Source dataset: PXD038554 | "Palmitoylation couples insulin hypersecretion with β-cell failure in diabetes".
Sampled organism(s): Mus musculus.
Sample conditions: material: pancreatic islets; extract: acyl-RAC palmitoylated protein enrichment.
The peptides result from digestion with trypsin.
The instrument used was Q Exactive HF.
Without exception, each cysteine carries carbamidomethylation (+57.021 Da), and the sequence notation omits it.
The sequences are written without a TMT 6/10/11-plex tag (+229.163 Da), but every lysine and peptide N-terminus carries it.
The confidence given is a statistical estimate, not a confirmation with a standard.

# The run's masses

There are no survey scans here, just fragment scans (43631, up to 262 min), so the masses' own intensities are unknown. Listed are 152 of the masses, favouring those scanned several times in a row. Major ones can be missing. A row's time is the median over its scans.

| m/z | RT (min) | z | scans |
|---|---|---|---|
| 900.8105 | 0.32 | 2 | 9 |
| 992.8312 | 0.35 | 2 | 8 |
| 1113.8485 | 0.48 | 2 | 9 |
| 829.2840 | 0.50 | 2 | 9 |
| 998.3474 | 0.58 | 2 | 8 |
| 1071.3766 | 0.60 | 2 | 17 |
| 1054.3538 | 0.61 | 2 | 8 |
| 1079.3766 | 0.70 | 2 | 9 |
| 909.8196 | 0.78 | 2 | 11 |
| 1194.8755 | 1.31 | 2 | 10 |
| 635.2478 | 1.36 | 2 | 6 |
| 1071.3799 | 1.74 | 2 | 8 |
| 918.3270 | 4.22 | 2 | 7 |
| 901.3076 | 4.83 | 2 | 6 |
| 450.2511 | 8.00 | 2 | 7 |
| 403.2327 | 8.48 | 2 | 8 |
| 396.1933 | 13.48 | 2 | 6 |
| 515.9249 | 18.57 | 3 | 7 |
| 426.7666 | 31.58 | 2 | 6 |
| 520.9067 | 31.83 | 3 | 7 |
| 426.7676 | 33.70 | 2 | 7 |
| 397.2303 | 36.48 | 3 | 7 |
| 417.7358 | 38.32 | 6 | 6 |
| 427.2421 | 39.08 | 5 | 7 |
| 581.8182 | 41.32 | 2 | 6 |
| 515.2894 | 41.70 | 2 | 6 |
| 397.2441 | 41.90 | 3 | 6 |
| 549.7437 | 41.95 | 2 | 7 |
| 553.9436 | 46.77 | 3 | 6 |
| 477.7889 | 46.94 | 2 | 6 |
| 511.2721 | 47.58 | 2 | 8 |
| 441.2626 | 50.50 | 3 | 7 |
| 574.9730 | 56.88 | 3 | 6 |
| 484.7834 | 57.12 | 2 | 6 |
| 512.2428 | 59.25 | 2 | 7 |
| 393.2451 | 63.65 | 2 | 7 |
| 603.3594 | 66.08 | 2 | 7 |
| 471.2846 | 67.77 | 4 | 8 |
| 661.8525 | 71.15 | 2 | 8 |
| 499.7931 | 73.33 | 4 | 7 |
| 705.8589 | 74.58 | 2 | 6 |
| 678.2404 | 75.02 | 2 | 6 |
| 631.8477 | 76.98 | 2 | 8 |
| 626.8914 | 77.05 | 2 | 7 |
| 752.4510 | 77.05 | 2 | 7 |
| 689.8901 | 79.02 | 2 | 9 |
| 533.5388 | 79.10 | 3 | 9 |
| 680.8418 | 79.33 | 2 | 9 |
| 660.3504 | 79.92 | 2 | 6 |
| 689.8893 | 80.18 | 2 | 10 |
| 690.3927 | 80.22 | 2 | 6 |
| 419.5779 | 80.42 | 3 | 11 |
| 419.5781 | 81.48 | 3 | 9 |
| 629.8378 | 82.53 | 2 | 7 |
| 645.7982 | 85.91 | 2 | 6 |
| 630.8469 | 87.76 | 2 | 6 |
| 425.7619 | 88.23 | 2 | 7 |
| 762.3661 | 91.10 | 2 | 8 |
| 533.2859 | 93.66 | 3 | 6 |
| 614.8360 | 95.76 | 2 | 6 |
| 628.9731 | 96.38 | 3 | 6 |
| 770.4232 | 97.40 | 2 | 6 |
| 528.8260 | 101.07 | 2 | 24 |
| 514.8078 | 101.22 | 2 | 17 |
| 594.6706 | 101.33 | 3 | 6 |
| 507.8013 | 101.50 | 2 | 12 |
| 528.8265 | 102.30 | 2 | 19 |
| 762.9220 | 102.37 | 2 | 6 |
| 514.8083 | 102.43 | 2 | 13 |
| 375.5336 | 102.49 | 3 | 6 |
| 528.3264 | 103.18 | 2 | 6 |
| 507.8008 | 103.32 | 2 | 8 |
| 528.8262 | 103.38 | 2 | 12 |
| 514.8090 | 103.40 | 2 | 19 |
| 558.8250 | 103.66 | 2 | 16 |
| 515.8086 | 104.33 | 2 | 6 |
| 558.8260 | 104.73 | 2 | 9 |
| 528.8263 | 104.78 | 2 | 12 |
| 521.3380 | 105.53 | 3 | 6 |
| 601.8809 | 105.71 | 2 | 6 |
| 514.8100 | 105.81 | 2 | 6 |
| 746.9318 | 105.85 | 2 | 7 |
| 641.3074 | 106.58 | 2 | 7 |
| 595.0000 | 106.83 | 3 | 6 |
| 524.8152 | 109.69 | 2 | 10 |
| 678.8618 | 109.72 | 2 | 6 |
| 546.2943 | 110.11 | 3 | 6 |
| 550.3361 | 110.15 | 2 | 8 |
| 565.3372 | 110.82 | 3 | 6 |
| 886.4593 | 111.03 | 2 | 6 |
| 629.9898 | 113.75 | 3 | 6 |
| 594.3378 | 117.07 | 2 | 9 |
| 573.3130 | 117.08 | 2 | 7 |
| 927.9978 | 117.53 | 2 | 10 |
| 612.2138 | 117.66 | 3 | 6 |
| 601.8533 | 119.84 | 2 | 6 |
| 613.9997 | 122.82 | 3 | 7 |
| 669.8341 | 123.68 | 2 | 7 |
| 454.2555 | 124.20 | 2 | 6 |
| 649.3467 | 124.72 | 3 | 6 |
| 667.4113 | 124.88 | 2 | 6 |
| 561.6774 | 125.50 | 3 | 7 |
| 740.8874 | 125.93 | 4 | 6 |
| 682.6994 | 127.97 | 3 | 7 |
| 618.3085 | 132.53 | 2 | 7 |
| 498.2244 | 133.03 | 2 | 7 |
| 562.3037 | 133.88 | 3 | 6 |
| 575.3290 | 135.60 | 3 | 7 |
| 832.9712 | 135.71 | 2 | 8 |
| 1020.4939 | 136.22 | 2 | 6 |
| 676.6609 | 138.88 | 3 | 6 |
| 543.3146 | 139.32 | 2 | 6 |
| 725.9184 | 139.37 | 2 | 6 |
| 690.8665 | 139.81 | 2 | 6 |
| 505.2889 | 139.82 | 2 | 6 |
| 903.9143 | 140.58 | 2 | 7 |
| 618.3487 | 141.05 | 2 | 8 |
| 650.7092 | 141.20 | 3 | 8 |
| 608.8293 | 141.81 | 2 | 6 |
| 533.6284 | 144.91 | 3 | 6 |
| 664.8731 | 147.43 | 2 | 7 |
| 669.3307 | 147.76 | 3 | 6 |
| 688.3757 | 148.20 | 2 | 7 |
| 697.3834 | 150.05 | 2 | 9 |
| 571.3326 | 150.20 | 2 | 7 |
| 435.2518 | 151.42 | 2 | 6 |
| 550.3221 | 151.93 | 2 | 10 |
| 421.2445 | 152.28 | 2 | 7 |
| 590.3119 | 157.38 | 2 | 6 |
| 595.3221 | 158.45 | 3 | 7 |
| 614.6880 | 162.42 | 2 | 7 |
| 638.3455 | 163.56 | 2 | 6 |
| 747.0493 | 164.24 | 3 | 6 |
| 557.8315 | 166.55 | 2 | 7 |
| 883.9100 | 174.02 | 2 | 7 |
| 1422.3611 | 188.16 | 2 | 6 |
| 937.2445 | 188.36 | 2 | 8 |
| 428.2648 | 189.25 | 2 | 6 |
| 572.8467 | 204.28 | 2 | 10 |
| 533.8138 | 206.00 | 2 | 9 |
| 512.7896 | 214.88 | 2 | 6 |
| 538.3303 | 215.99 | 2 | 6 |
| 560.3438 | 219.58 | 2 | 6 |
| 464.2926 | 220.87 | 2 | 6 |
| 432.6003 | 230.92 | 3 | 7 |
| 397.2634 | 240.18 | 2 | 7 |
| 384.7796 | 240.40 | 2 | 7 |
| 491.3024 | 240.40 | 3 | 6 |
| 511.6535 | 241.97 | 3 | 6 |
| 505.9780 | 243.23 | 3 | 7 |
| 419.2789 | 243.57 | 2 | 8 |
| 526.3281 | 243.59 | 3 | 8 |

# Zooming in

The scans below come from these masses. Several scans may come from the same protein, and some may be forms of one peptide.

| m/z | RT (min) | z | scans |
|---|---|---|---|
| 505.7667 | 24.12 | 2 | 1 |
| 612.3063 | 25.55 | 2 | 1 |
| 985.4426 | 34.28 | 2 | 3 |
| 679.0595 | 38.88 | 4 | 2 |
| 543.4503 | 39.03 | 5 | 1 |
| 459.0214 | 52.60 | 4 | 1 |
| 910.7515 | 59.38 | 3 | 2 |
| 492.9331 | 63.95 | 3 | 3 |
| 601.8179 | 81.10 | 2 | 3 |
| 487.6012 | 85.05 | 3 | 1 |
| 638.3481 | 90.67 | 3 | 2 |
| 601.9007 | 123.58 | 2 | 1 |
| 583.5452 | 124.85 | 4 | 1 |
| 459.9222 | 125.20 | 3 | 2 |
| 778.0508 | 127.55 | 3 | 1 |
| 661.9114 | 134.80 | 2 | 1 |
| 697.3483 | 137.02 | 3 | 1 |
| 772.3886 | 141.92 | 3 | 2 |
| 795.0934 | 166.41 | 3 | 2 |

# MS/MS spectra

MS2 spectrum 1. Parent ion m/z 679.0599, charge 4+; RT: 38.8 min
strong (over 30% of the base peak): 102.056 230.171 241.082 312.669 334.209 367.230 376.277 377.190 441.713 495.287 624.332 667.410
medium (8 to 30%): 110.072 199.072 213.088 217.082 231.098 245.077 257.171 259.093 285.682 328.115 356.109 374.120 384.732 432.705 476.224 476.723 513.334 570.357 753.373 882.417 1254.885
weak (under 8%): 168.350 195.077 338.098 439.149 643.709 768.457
Ranking:
- HQEEESETEEDEEDTPGHK - 99%
Assignments: 376.277 y1; 513.334 y2; 257.171 y2(2+); 570.357 y3; 285.682 y3(2+); 667.410 y4; 334.209 y4(2+); 768.457 y5; 384.732 y5(2+); 367.230 b1; 495.287 b2; 624.332 b3; 312.669 b3(2+); 753.373 b4; 377.190 b4(2+); 882.417 b5; 441.713 b5(2+); 432.705 b5-H2O(2+); 476.224 b6-H2O(2+); 199.072 internal ES-H2O; 213.088 internal ET-H2O; 217.082 internal ES; 231.098 internal ET; 241.082 internal EE-H2O; 245.077 internal ED; 259.093 internal EE; 356.109 internal EED-H2O; 374.120 internal EED; 102.056 imm(E); 110.072 imm(H); 230.171 whole tag; 476.723 b6-H2O(2+) isotope

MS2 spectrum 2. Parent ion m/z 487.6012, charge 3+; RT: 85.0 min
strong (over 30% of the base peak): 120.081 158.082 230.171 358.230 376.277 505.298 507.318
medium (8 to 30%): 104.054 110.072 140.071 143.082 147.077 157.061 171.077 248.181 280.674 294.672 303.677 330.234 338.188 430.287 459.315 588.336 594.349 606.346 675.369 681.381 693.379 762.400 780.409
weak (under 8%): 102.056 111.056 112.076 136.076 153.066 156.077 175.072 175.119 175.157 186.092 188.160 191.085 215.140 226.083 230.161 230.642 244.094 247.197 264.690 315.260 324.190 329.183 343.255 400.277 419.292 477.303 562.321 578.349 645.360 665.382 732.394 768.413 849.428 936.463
Ranking:
- QFTSSSSMK - 99%
From: Keratin, type I cytoskeletal 14 (Krt14, Q61781) (or a close relative), a common contaminant
Assignments: 376.277 y1; 507.318 y2; 594.349 y3; 681.381 y4; 768.413 y5; 358.230 b1; 505.298 b2; 606.346 b3; 693.379 b4; 780.409 b5; 588.336 b3-H2O; 675.369 b4-H2O; 762.400 b5-H2O; 849.428 b6-H2O; 936.463 b7-H2O; 330.234 a1; 477.303 a2; 578.349 a3; 665.382 a4; 147.077 internal SS-CO; 157.061 internal SS-H2O; 175.072 internal SS; 104.054 imm(M); 120.081 imm(F); 230.171 whole tag

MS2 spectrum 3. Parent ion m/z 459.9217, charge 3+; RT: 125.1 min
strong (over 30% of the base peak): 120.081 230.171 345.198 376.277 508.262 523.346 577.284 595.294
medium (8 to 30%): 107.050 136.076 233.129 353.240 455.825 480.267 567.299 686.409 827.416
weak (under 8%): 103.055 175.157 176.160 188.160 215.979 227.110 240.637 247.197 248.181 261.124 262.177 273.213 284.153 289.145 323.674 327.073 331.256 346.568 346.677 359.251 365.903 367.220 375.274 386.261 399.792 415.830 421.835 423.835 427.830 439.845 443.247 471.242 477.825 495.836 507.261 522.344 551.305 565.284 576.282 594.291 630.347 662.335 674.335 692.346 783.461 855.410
Ranking:
- DYSPYFK - 99%
From: Keratin, type I cytoskeletal 14 (Krt14, Q61781) (or a close relative), a common contaminant
Assignments: 376.277 y1; 523.346 y2; 262.177 y2(2+); 686.409 y3; 783.461 y4; 345.198 b1; 508.262 b2; 595.294 b3; 692.346 b4; 855.410 b5; 359.251 y1-NH3; 577.284 b3-H2O; 674.335 b4-H2O; 480.267 a2; 567.299 a3; 827.416 a5; 233.129 internal PY-CO; 261.124 internal PY; 120.081 imm(F); 136.076 imm(Y); 230.171 whole tag

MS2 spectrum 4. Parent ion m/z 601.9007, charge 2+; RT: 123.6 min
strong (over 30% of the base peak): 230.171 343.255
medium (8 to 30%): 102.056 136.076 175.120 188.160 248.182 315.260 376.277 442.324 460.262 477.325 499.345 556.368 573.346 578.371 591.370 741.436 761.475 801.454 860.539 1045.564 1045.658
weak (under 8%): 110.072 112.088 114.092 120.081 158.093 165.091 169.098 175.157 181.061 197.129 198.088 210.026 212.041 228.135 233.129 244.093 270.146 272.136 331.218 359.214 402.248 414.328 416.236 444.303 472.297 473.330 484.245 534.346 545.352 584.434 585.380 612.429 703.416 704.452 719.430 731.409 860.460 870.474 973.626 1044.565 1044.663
Ranking:
- LVGLGGTK - 99%
Assignments: 376.277 y1; 477.325 y2; 534.346 y3; 591.370 y4; 704.452 y5; 761.475 y6; 860.539 y7; 343.255 b1; 442.324 b2; 499.345 b3; 612.429 b4; 315.260 a1; 414.328 a2; 584.434 a4; 228.135 internal GLG; 230.171 whole tag

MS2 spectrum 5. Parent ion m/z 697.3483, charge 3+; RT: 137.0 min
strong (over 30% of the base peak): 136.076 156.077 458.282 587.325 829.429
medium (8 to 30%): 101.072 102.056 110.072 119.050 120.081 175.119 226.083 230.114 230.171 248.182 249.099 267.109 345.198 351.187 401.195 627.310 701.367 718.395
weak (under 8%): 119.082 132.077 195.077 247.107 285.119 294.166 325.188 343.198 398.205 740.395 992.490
Ranking:
- DIENQYETQITQIEH - 99%
Assignments: 156.077 y1; 285.119 y2; 398.205 y3; 627.310 y5; 740.395 y6; 345.198 b1; 458.282 b2; 587.325 b3; 701.367 b4; 829.429 b5; 992.490 b6; 267.109 y2-H2O; 230.114 internal TQ; 325.188 internal TQI-H2O; 343.198 internal TQI; 101.072 imm(Q); 102.056 imm(E); 110.072 imm(H); 136.076 imm(Y); 230.171 whole tag

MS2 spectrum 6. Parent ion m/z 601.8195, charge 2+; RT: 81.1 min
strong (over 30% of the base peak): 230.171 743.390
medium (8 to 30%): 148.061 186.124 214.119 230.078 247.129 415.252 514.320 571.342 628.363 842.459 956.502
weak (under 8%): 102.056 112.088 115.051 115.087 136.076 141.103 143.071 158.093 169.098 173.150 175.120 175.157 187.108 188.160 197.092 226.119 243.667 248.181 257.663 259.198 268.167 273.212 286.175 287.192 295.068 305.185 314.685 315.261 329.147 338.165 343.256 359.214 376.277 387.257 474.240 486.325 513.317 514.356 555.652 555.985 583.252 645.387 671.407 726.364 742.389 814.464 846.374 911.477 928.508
Ranking:
- GQVGGDVNVE - 99%
From: Keratin, type I cytoskeletal 14 (Krt14, Q61781) (or a close relative), a common contaminant
Assignments: 148.061 y1; 247.129 y2; 287.192 b1; 415.252 b2; 514.320 b3; 571.342 b4; 628.363 b5; 743.390 b6; 842.459 b7; 956.502 b8; 726.364 b6-NH3; 259.198 a1; 387.257 a2; 486.325 a3; 814.464 a7; 928.508 a8; 115.051 internal GG; 186.124 internal VN-CO; 214.119 internal VN; 230.078 internal GGD; 329.147 internal DVN; 102.056 imm(E); 230.171 whole tag

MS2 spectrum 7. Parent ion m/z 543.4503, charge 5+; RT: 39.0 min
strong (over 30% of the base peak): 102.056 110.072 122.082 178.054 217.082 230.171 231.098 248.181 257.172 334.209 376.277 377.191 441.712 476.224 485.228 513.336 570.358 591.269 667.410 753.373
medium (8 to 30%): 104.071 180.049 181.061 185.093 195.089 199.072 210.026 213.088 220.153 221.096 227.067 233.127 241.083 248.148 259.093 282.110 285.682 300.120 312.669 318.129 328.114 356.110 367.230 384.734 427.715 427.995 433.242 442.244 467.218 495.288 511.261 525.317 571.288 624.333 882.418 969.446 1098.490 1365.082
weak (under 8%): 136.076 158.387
Same neutral mass as scan 1, in a different charge state and at about the same time. Shared peaks include scan 1's y1, y2, y2(2+), y3, y3(2+), y4, y4(2+) and y5(2+).
Ranking:
- HQEEESETEEDEEDTPGHK - 99%
Assignments: 376.277 y1; 513.336 y2; 257.172 y2(2+); 570.358 y3; 285.682 y3(2+); 667.410 y4; 334.209 y4(2+); 384.734 y5(2+); 442.244 y6(2+); 571.288 y8(2+); 367.230 b1; 495.288 b2; 248.148 b2(2+); 624.333 b3; 312.669 b3(2+); 753.373 b4; 377.191 b4(2+); 882.418 b5; 441.712 b5(2+); 969.446 b6; 485.228 b6(2+); 1098.490 b7; 433.242 y6-H2O(2+); 476.224 b6-H2O(2+); 591.269 b8-H2O(2+); 195.089 internal GH; 199.072 internal ES-H2O; 213.088 internal ET-H2O; 217.082 internal ES; 231.098 internal ET; 241.083 internal EE-H2O; 259.093 internal EE; 300.120 internal SET-H2O; 318.129 internal SET; 102.056 imm(E); 110.072 imm(H); 230.171 whole tag

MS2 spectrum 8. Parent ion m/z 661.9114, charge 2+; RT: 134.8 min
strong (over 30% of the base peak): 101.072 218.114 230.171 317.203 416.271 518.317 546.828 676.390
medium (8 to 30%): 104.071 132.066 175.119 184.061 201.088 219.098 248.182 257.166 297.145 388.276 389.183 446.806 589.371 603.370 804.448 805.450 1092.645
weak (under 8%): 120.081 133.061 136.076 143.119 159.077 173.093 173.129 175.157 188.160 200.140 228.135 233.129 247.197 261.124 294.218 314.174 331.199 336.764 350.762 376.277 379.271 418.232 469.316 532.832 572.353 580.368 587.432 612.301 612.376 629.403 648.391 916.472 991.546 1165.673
Ranking: no peptide assigned

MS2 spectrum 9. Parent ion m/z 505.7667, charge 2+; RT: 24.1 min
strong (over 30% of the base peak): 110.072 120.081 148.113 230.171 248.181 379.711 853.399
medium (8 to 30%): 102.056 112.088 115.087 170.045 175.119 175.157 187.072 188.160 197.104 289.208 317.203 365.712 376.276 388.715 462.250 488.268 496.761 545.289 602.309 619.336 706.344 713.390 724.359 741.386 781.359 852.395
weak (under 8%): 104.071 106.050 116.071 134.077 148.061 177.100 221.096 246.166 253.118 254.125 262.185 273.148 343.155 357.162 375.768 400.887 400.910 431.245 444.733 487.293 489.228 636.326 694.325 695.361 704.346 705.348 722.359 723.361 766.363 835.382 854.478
Ranking:
- SGGGGGRFS - 99%
Assignments: 106.050 y1; 253.118 y2; 694.325 y8; 317.203 b1; 431.245 b3; 488.268 b4; 545.289 b5; 602.309 b6; 379.711 b7(2+); 741.386 b7-NH3; 444.733 b8-NH3(2+); 289.208 a1; 496.761 precursor-H2O(2+); 112.088 imm(R-NH3); 120.081 imm(F); 230.171 whole tag

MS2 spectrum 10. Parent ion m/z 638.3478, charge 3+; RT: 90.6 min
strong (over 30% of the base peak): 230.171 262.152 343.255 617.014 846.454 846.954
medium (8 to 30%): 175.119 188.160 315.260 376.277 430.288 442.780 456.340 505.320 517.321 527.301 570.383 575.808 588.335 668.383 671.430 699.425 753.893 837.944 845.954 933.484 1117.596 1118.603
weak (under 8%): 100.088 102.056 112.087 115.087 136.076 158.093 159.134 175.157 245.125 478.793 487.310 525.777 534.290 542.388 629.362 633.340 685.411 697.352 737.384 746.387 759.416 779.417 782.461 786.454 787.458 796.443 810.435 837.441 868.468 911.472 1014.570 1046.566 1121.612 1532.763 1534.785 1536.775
Ranking:
- ILNEM[+15.9949]RDQYEK - 99%
From: Keratin, type I cytoskeletal 14 (Krt14, Q61781) (or a close relative), a common contaminant
Assignments: 376.277 y1; 505.320 y2; 668.383 y3; 796.443 y4; 911.472 y5; 534.290 y6(2+); 343.255 b1; 456.340 b2; 570.383 b3; 699.425 b4; 846.454 b5; 1117.596 b7; 487.310 y2-H2O; 779.417 y4-NH3; 525.777 y6-NH3(2+); 782.461 b5-CH4SO; 315.260 a1; 542.388 a3; 671.430 a4; 617.014 precursor-CH4SO(3+); 102.056 imm(E); 112.087 imm(R-NH3); 136.076 imm(Y); 230.171 whole tag

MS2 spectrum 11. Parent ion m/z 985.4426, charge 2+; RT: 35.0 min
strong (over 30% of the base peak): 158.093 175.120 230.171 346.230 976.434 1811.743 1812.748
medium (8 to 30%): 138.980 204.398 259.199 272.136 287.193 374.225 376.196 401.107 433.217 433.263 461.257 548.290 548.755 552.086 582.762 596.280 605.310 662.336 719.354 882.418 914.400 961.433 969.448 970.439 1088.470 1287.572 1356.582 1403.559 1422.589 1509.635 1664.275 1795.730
Ranking:
- GSSSGGGYSSGSSSYGSGGR - 99%
Assignments: 175.120 y1; 376.196 y4; 433.217 y5; 596.280 y6; 914.400 y10; 1088.470 y12; 1422.589 y16; 1509.635 y17; 287.193 b1; 374.225 b2; 461.257 b3; 548.290 b4; 605.310 b5; 662.336 b6; 719.354 b7; 882.418 b8; 969.448 b9; 1287.572 b13; 158.093 y1-NH3; 272.136 y3-NH3; 1356.582 b14-H2O; 259.199 a1; 346.230 a2; 433.263 a3; 976.434 precursor-H2O(2+); 230.171 whole tag

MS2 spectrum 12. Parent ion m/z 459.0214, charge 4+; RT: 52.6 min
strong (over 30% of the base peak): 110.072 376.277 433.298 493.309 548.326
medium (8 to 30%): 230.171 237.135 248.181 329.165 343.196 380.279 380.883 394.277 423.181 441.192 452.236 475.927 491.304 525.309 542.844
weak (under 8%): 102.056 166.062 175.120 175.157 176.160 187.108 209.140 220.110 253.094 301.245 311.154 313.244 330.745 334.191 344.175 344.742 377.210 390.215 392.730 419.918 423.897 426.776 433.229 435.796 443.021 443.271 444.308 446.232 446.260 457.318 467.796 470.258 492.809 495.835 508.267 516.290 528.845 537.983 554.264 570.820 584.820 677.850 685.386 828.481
Ranking:
- TKVM[+15.9949]DVHDGK - 99%
From: Keratin, type I cytoskeletal 14 (Krt14, Q61781) (or a close relative), a common contaminant
Assignments: 376.277 y1; 433.298 y2; 548.326 y3; 685.386 y4; 343.196 y4(2+); 392.730 y5(2+); 344.742 b2(2+); 394.277 b3(2+); 467.796 b4(2+); 525.309 b5(2+); 334.191 y4-H2O(2+); 443.021 precursor-CH4SO(4+); 110.072 imm(H); 230.171 whole tag; 443.271 precursor-CH4SO(4+) isotope

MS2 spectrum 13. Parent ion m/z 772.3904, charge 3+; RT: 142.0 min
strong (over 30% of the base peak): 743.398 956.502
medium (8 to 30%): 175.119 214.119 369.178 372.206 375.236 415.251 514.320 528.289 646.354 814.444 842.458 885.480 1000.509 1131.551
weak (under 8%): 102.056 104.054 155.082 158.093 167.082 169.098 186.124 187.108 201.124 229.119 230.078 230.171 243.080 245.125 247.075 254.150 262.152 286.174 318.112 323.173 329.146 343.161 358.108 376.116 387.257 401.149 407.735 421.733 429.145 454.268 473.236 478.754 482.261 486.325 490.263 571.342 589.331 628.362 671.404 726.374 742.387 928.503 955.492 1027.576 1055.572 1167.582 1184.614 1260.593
Against scan 6, the neutral mass is about 1112.52 Da heavier. Shared peaks include that scan's b2, b3, b4, b5, b6, b7 and b8. Moved by the same mass: that scan's y1 to 1260.593 (y12 here).
Ranking:
- GQVGGDVNVEMDAAPGVDLSR - 99%
From: Keratin, type I cytoskeletal 14 (Krt14, Q61781) (or a close relative), a common contaminant
Assignments: 175.119 y1; 262.152 y2; 375.236 y3; 490.263 y4; 589.331 y5; 646.354 y6; 372.206 y7(2+); 814.444 y8; 885.480 y9; 1000.509 y10; 1131.551 y11; 1260.593 y12; 415.251 b2; 514.320 b3; 571.342 b4; 628.362 b5; 743.398 b6; 842.458 b7; 956.502 b8; 1055.572 b9; 1184.614 b10; 158.093 y1-NH3; 245.125 y2-NH3; 473.236 y4-NH3; 1167.582 b10-NH3; 387.257 a2; 486.325 a3; 928.503 a8; 1027.576 a9; 155.082 internal PG; 169.098 internal AP; 186.124 internal VN-CO; 201.124 internal LS; 214.119 internal VN; 229.119 internal VE; 230.078 internal GGD; 247.075 internal MD; 254.150 internal PGV; 318.112 internal MDA; 329.146 internal DVN; 343.161 internal NVE; 358.108 internal EMD-H2O; 369.178 internal PGVD; 376.116 internal EMD; 482.261 internal PGVDL; 102.056 imm(E); 104.054 imm(M); 230.171 whole tag

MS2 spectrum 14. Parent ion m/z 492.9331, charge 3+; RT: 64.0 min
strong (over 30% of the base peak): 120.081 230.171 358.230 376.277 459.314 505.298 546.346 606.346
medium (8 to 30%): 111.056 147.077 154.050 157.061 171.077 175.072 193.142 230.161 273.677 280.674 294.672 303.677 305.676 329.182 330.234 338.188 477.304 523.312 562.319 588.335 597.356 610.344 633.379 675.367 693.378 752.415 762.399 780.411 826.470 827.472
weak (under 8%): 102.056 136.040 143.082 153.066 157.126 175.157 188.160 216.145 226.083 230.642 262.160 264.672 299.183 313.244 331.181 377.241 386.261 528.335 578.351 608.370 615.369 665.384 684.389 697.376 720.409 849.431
Against scan 2, this peptide measures about 16.00 Da heavier. The peaks in common include scan 2's b1, b2, b3, b4, b5 and y1. Moved by the same mass: scan 2's y2 to 523.312, y3 to 610.344, y4 to 697.376.
Ranking:
- QFTSSSSM[+15.9949]K - 99%
From: Keratin, type I cytoskeletal 14 (Krt14, Q61781) (or a close relative), a common contaminant
Assignments: 376.277 y1; 523.312 y2; 262.160 y2(2+); 610.344 y3; 305.676 y3(2+); 697.376 y4; 358.230 b1; 505.298 b2; 606.346 b3; 693.378 b4; 780.411 b5; 459.314 y2-CH4SO; 230.161 y2-CH4SO(2+); 546.346 y3-CH4SO; 273.677 y3-CH4SO(2+); 633.379 y4-CH4SO; 720.409 y5-CH4SO; 588.335 b3-H2O; 675.367 b4-H2O; 762.399 b5-H2O; 849.431 b6-H2O; 330.234 a1; 477.304 a2; 578.351 a3; 665.384 a4; 752.415 a5; 147.077 internal SS-CO; 157.061 internal SS-H2O; 175.072 internal SS; 120.081 imm(F); 230.171 whole tag

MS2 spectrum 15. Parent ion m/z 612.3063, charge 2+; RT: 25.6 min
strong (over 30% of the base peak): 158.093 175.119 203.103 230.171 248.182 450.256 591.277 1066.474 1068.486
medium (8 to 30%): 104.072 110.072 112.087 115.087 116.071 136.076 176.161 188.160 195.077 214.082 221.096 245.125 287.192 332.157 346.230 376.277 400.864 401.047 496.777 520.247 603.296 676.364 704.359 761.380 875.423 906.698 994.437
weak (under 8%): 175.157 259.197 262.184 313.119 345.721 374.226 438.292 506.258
Ranking:
- GSCGIGGGSSR - 99%
From: Keratin, type I cytoskeletal 14 (Krt14, Q61781) (or a close relative), a common contaminant
Assignments: 175.119 y1; 520.247 y6; 287.192 b1; 374.226 b2; 591.277 b4; 704.359 b5; 761.380 b6; 875.423 b8; 158.093 y1-NH3; 245.125 y2-NH3; 332.157 y3-NH3; 259.197 a1; 346.230 a2; 506.258 a3; 676.364 a5; 603.296 precursor-H2O(2+); 112.087 imm(R-NH3); 230.171 whole tag

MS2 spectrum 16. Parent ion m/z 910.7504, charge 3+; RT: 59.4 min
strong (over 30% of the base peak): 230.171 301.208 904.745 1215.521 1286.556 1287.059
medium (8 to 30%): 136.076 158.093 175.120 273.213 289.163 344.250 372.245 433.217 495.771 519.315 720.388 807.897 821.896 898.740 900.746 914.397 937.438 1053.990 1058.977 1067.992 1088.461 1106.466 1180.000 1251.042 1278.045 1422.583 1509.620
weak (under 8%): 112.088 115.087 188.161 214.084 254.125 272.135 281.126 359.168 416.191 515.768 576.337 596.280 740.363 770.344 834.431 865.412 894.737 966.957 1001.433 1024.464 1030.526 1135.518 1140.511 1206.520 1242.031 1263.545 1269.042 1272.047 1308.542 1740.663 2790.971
Compared with scan 11, this peptide measures about 760.36 Da heavier. The peaks in common include scan 11's y1, y5, y6, y10, y12, y16 and y17.
Ranking:
- AAFGGSGGRGSSSGGGYSSGSSSYGSGGR - 99%
Assignments: 175.120 y1; 289.163 y3; 433.217 y5; 596.280 y6; 770.344 y8; 914.397 y10; 1001.433 y11; 1088.461 y12; 1308.542 y14; 1422.583 y16; 1509.620 y17; 1106.466 y26(2+); 1180.000 y27(2+); 1215.521 y28(2+); 301.208 b1; 372.245 b2; 519.315 b3; 576.337 b4; 720.388 b6; 834.431 b8; 495.771 b9(2+); 740.363 b16(2+); 821.896 b17(2+); 865.412 b18(2+); 937.438 b20(2+); 1024.464 b22(2+); 1067.992 b23(2+); 158.093 y1-NH3; 272.135 y3-NH3; 359.168 y4-NH3; 416.191 y5-NH3; 1206.520 y28-H2O(2+); 1030.526 b10-NH3; 515.768 b10-NH3(2+); 1058.977 b23-H2O(2+); 1140.511 b24-H2O(2+); 273.213 a1; 344.250 a2; 904.745 precursor-H2O(3+); 112.088 imm(R-NH3); 136.076 imm(Y); 230.171 whole tag

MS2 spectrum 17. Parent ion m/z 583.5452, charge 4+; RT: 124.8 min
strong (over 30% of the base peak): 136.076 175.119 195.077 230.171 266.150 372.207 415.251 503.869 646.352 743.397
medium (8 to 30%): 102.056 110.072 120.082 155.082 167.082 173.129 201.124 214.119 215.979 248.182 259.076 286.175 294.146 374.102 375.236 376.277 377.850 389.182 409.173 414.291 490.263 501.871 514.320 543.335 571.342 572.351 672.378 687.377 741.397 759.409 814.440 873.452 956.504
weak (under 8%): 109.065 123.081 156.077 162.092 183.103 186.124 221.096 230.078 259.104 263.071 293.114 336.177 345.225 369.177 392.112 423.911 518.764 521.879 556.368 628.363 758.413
Against scan 13, this peptide measures about 16.00 Da heavier. The peaks in common include scan 13's b6, b8, y1, y3, y4, y6, y7(2+) and y8.
Ranking:
- GQVGGDVNVEM[+15.9949]DAAPGVDLSR - 98%
From: Keratin, type I cytoskeletal 14 (Krt14, Q61781) (or a close relative), a common contaminant
Assignments: 175.119 y1; 375.236 y3; 490.263 y4; 646.352 y6; 372.207 y7(2+); 814.440 y8; 415.251 b2; 514.320 b3; 571.342 b4; 628.363 b5; 743.397 b6; 956.504 b8; 214.119 internal VGG; 230.078 internal GGD; 369.177 internal PGVD; 374.102 internal EM[+15.9949]D-H2O; 392.112 internal EM[+15.9949]D; 102.056 imm(E); 230.171 whole tag

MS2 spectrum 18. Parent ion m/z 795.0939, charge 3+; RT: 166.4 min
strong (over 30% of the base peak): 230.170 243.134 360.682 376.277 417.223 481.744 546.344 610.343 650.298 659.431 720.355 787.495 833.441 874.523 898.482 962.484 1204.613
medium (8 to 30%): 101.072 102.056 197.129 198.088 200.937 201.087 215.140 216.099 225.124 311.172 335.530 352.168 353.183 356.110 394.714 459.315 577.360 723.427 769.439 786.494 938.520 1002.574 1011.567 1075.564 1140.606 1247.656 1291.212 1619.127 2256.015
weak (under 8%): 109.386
Ranking:
- TM[+15.9949]QNLEIELQSQLSM[+15.9949]K - 99%
From: Keratin, type I cytoskeletal 14 (Krt14, Q61781) (or a close relative), a common contaminant
Assignments: 376.277 y1; 610.343 y3; 723.427 y4; 938.520 y6; 720.355 b4; 833.441 b5; 962.484 b6; 1075.564 b7; 1204.613 b8; 459.315 y2-CH4SO; 546.344 y3-CH4SO; 659.431 y4-CH4SO; 787.495 y5-CH4SO; 874.523 y6-CH4SO; 1002.574 y7-CH4SO; 769.439 b5-CH4SO; 898.482 b6-CH4SO; 1011.567 b7-CH4SO; 1140.606 b8-CH4SO; 101.072 imm(Q); 102.056 imm(E); 230.170 whole tag

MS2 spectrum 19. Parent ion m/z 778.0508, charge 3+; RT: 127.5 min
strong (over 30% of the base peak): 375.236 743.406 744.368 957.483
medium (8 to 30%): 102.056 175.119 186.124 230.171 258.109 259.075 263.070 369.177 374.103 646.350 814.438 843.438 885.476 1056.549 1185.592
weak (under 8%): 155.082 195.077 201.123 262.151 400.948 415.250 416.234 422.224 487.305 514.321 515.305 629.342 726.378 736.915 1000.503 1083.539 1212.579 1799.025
Against scan 17, the neutral mass is about 0.98 Da heavier. The peaks in common include scan 17's y1, y3, y6 and y8. Shifted by that mass: that scan's b2 to 416.234, b3 to 515.305, b5 to 629.342, b6 to 744.368, b8 to 957.483.
Ranking:
- GQ[+0.9840]VGGDVNVEM[+15.9949]DAAPGVDLSR - 90%
From: Keratin, type I cytoskeletal 14 (Krt14, Q61781) (or a close relative), a common contaminant
Assignments: 175.119 y1; 262.151 y2; 375.236 y3; 646.350 y6; 743.406 y7; 814.438 y8; 885.476 y9; 1000.503 y10; 416.234 b2; 515.305 b3; 629.342 b5; 744.368 b6; 843.438 b7; 957.483 b8; 1056.549 b9; 1185.592 b10; 726.378 y7-NH3; 1083.539 y11-CH4SO; 1212.579 y12-CH4SO; 487.305 a3; 155.082 internal PG; 201.123 internal LS; 258.109 internal DAA; 263.070 internal M[+15.9949]D; 369.177 internal PGVD; 102.056 imm(E); 230.171 whole tag

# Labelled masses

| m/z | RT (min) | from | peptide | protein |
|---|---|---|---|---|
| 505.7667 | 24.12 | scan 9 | SGGGGGRFS | - |
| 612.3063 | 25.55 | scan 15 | GSCGIGGGSSR | Krt14 (or a close relative), a contaminant |
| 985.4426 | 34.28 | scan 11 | GSSSGGGYSSGSSSYGSGGR | - |
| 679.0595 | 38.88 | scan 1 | HQEEESETEEDEEDTPGHK | - |
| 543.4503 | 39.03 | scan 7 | HQEEESETEEDEEDTPGHK | - |
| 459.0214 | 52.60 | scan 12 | TKVM[+15.9949]DVHDGK | Krt14 (or a close relative), a contaminant |
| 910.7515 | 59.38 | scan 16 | AAFGGSGGRGSSSGGGYSSGSSSYGSGGR | - |
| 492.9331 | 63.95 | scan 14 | QFTSSSSM[+15.9949]K | Krt14 (or a close relative), a contaminant |
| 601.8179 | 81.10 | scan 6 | GQVGGDVNVE | Krt14 (or a close relative), a contaminant |
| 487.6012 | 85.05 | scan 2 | QFTSSSSMK | Krt14 (or a close relative), a contaminant |
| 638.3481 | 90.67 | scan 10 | ILNEM[+15.9949]RDQYEK | Krt14 (or a close relative), a contaminant |
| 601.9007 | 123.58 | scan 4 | LVGLGGTK | - |
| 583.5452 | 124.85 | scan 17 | GQVGGDVNVEM[+15.9949]DAAPGVDLSR | Krt14 (or a close relative), a contaminant |
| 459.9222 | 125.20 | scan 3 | DYSPYFK | Krt14 (or a close relative), a contaminant |
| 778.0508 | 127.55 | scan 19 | GQ[+0.9840]VGGDVNVEM[+15.9949]DAAPGVDLSR | Krt14 (or a close relative), a contaminant |
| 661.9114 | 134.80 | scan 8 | unknown | - |
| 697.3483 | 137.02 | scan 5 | DIENQYETQITQIEH | - |
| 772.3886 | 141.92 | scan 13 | GQVGGDVNVEMDAAPGVDLSR | Krt14 (or a close relative), a contaminant |
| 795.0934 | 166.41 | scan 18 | TM[+15.9949]QNLEIELQSQLSM[+15.9949]K | Krt14 (or a close relative), a contaminant |

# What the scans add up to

- Scans 2, 3, 6, 10, 12, 13, 14, 15, 17, 18 and 19: 8 peptides of Keratin, type I cytoskeletal 14 (Krt14, Q61781), a common contaminant. These scans cover residues 7-26, 167-173, 268-299, 343-358 and 462-471 of its 484 residues. 6 of the peptides could also come from a close relative.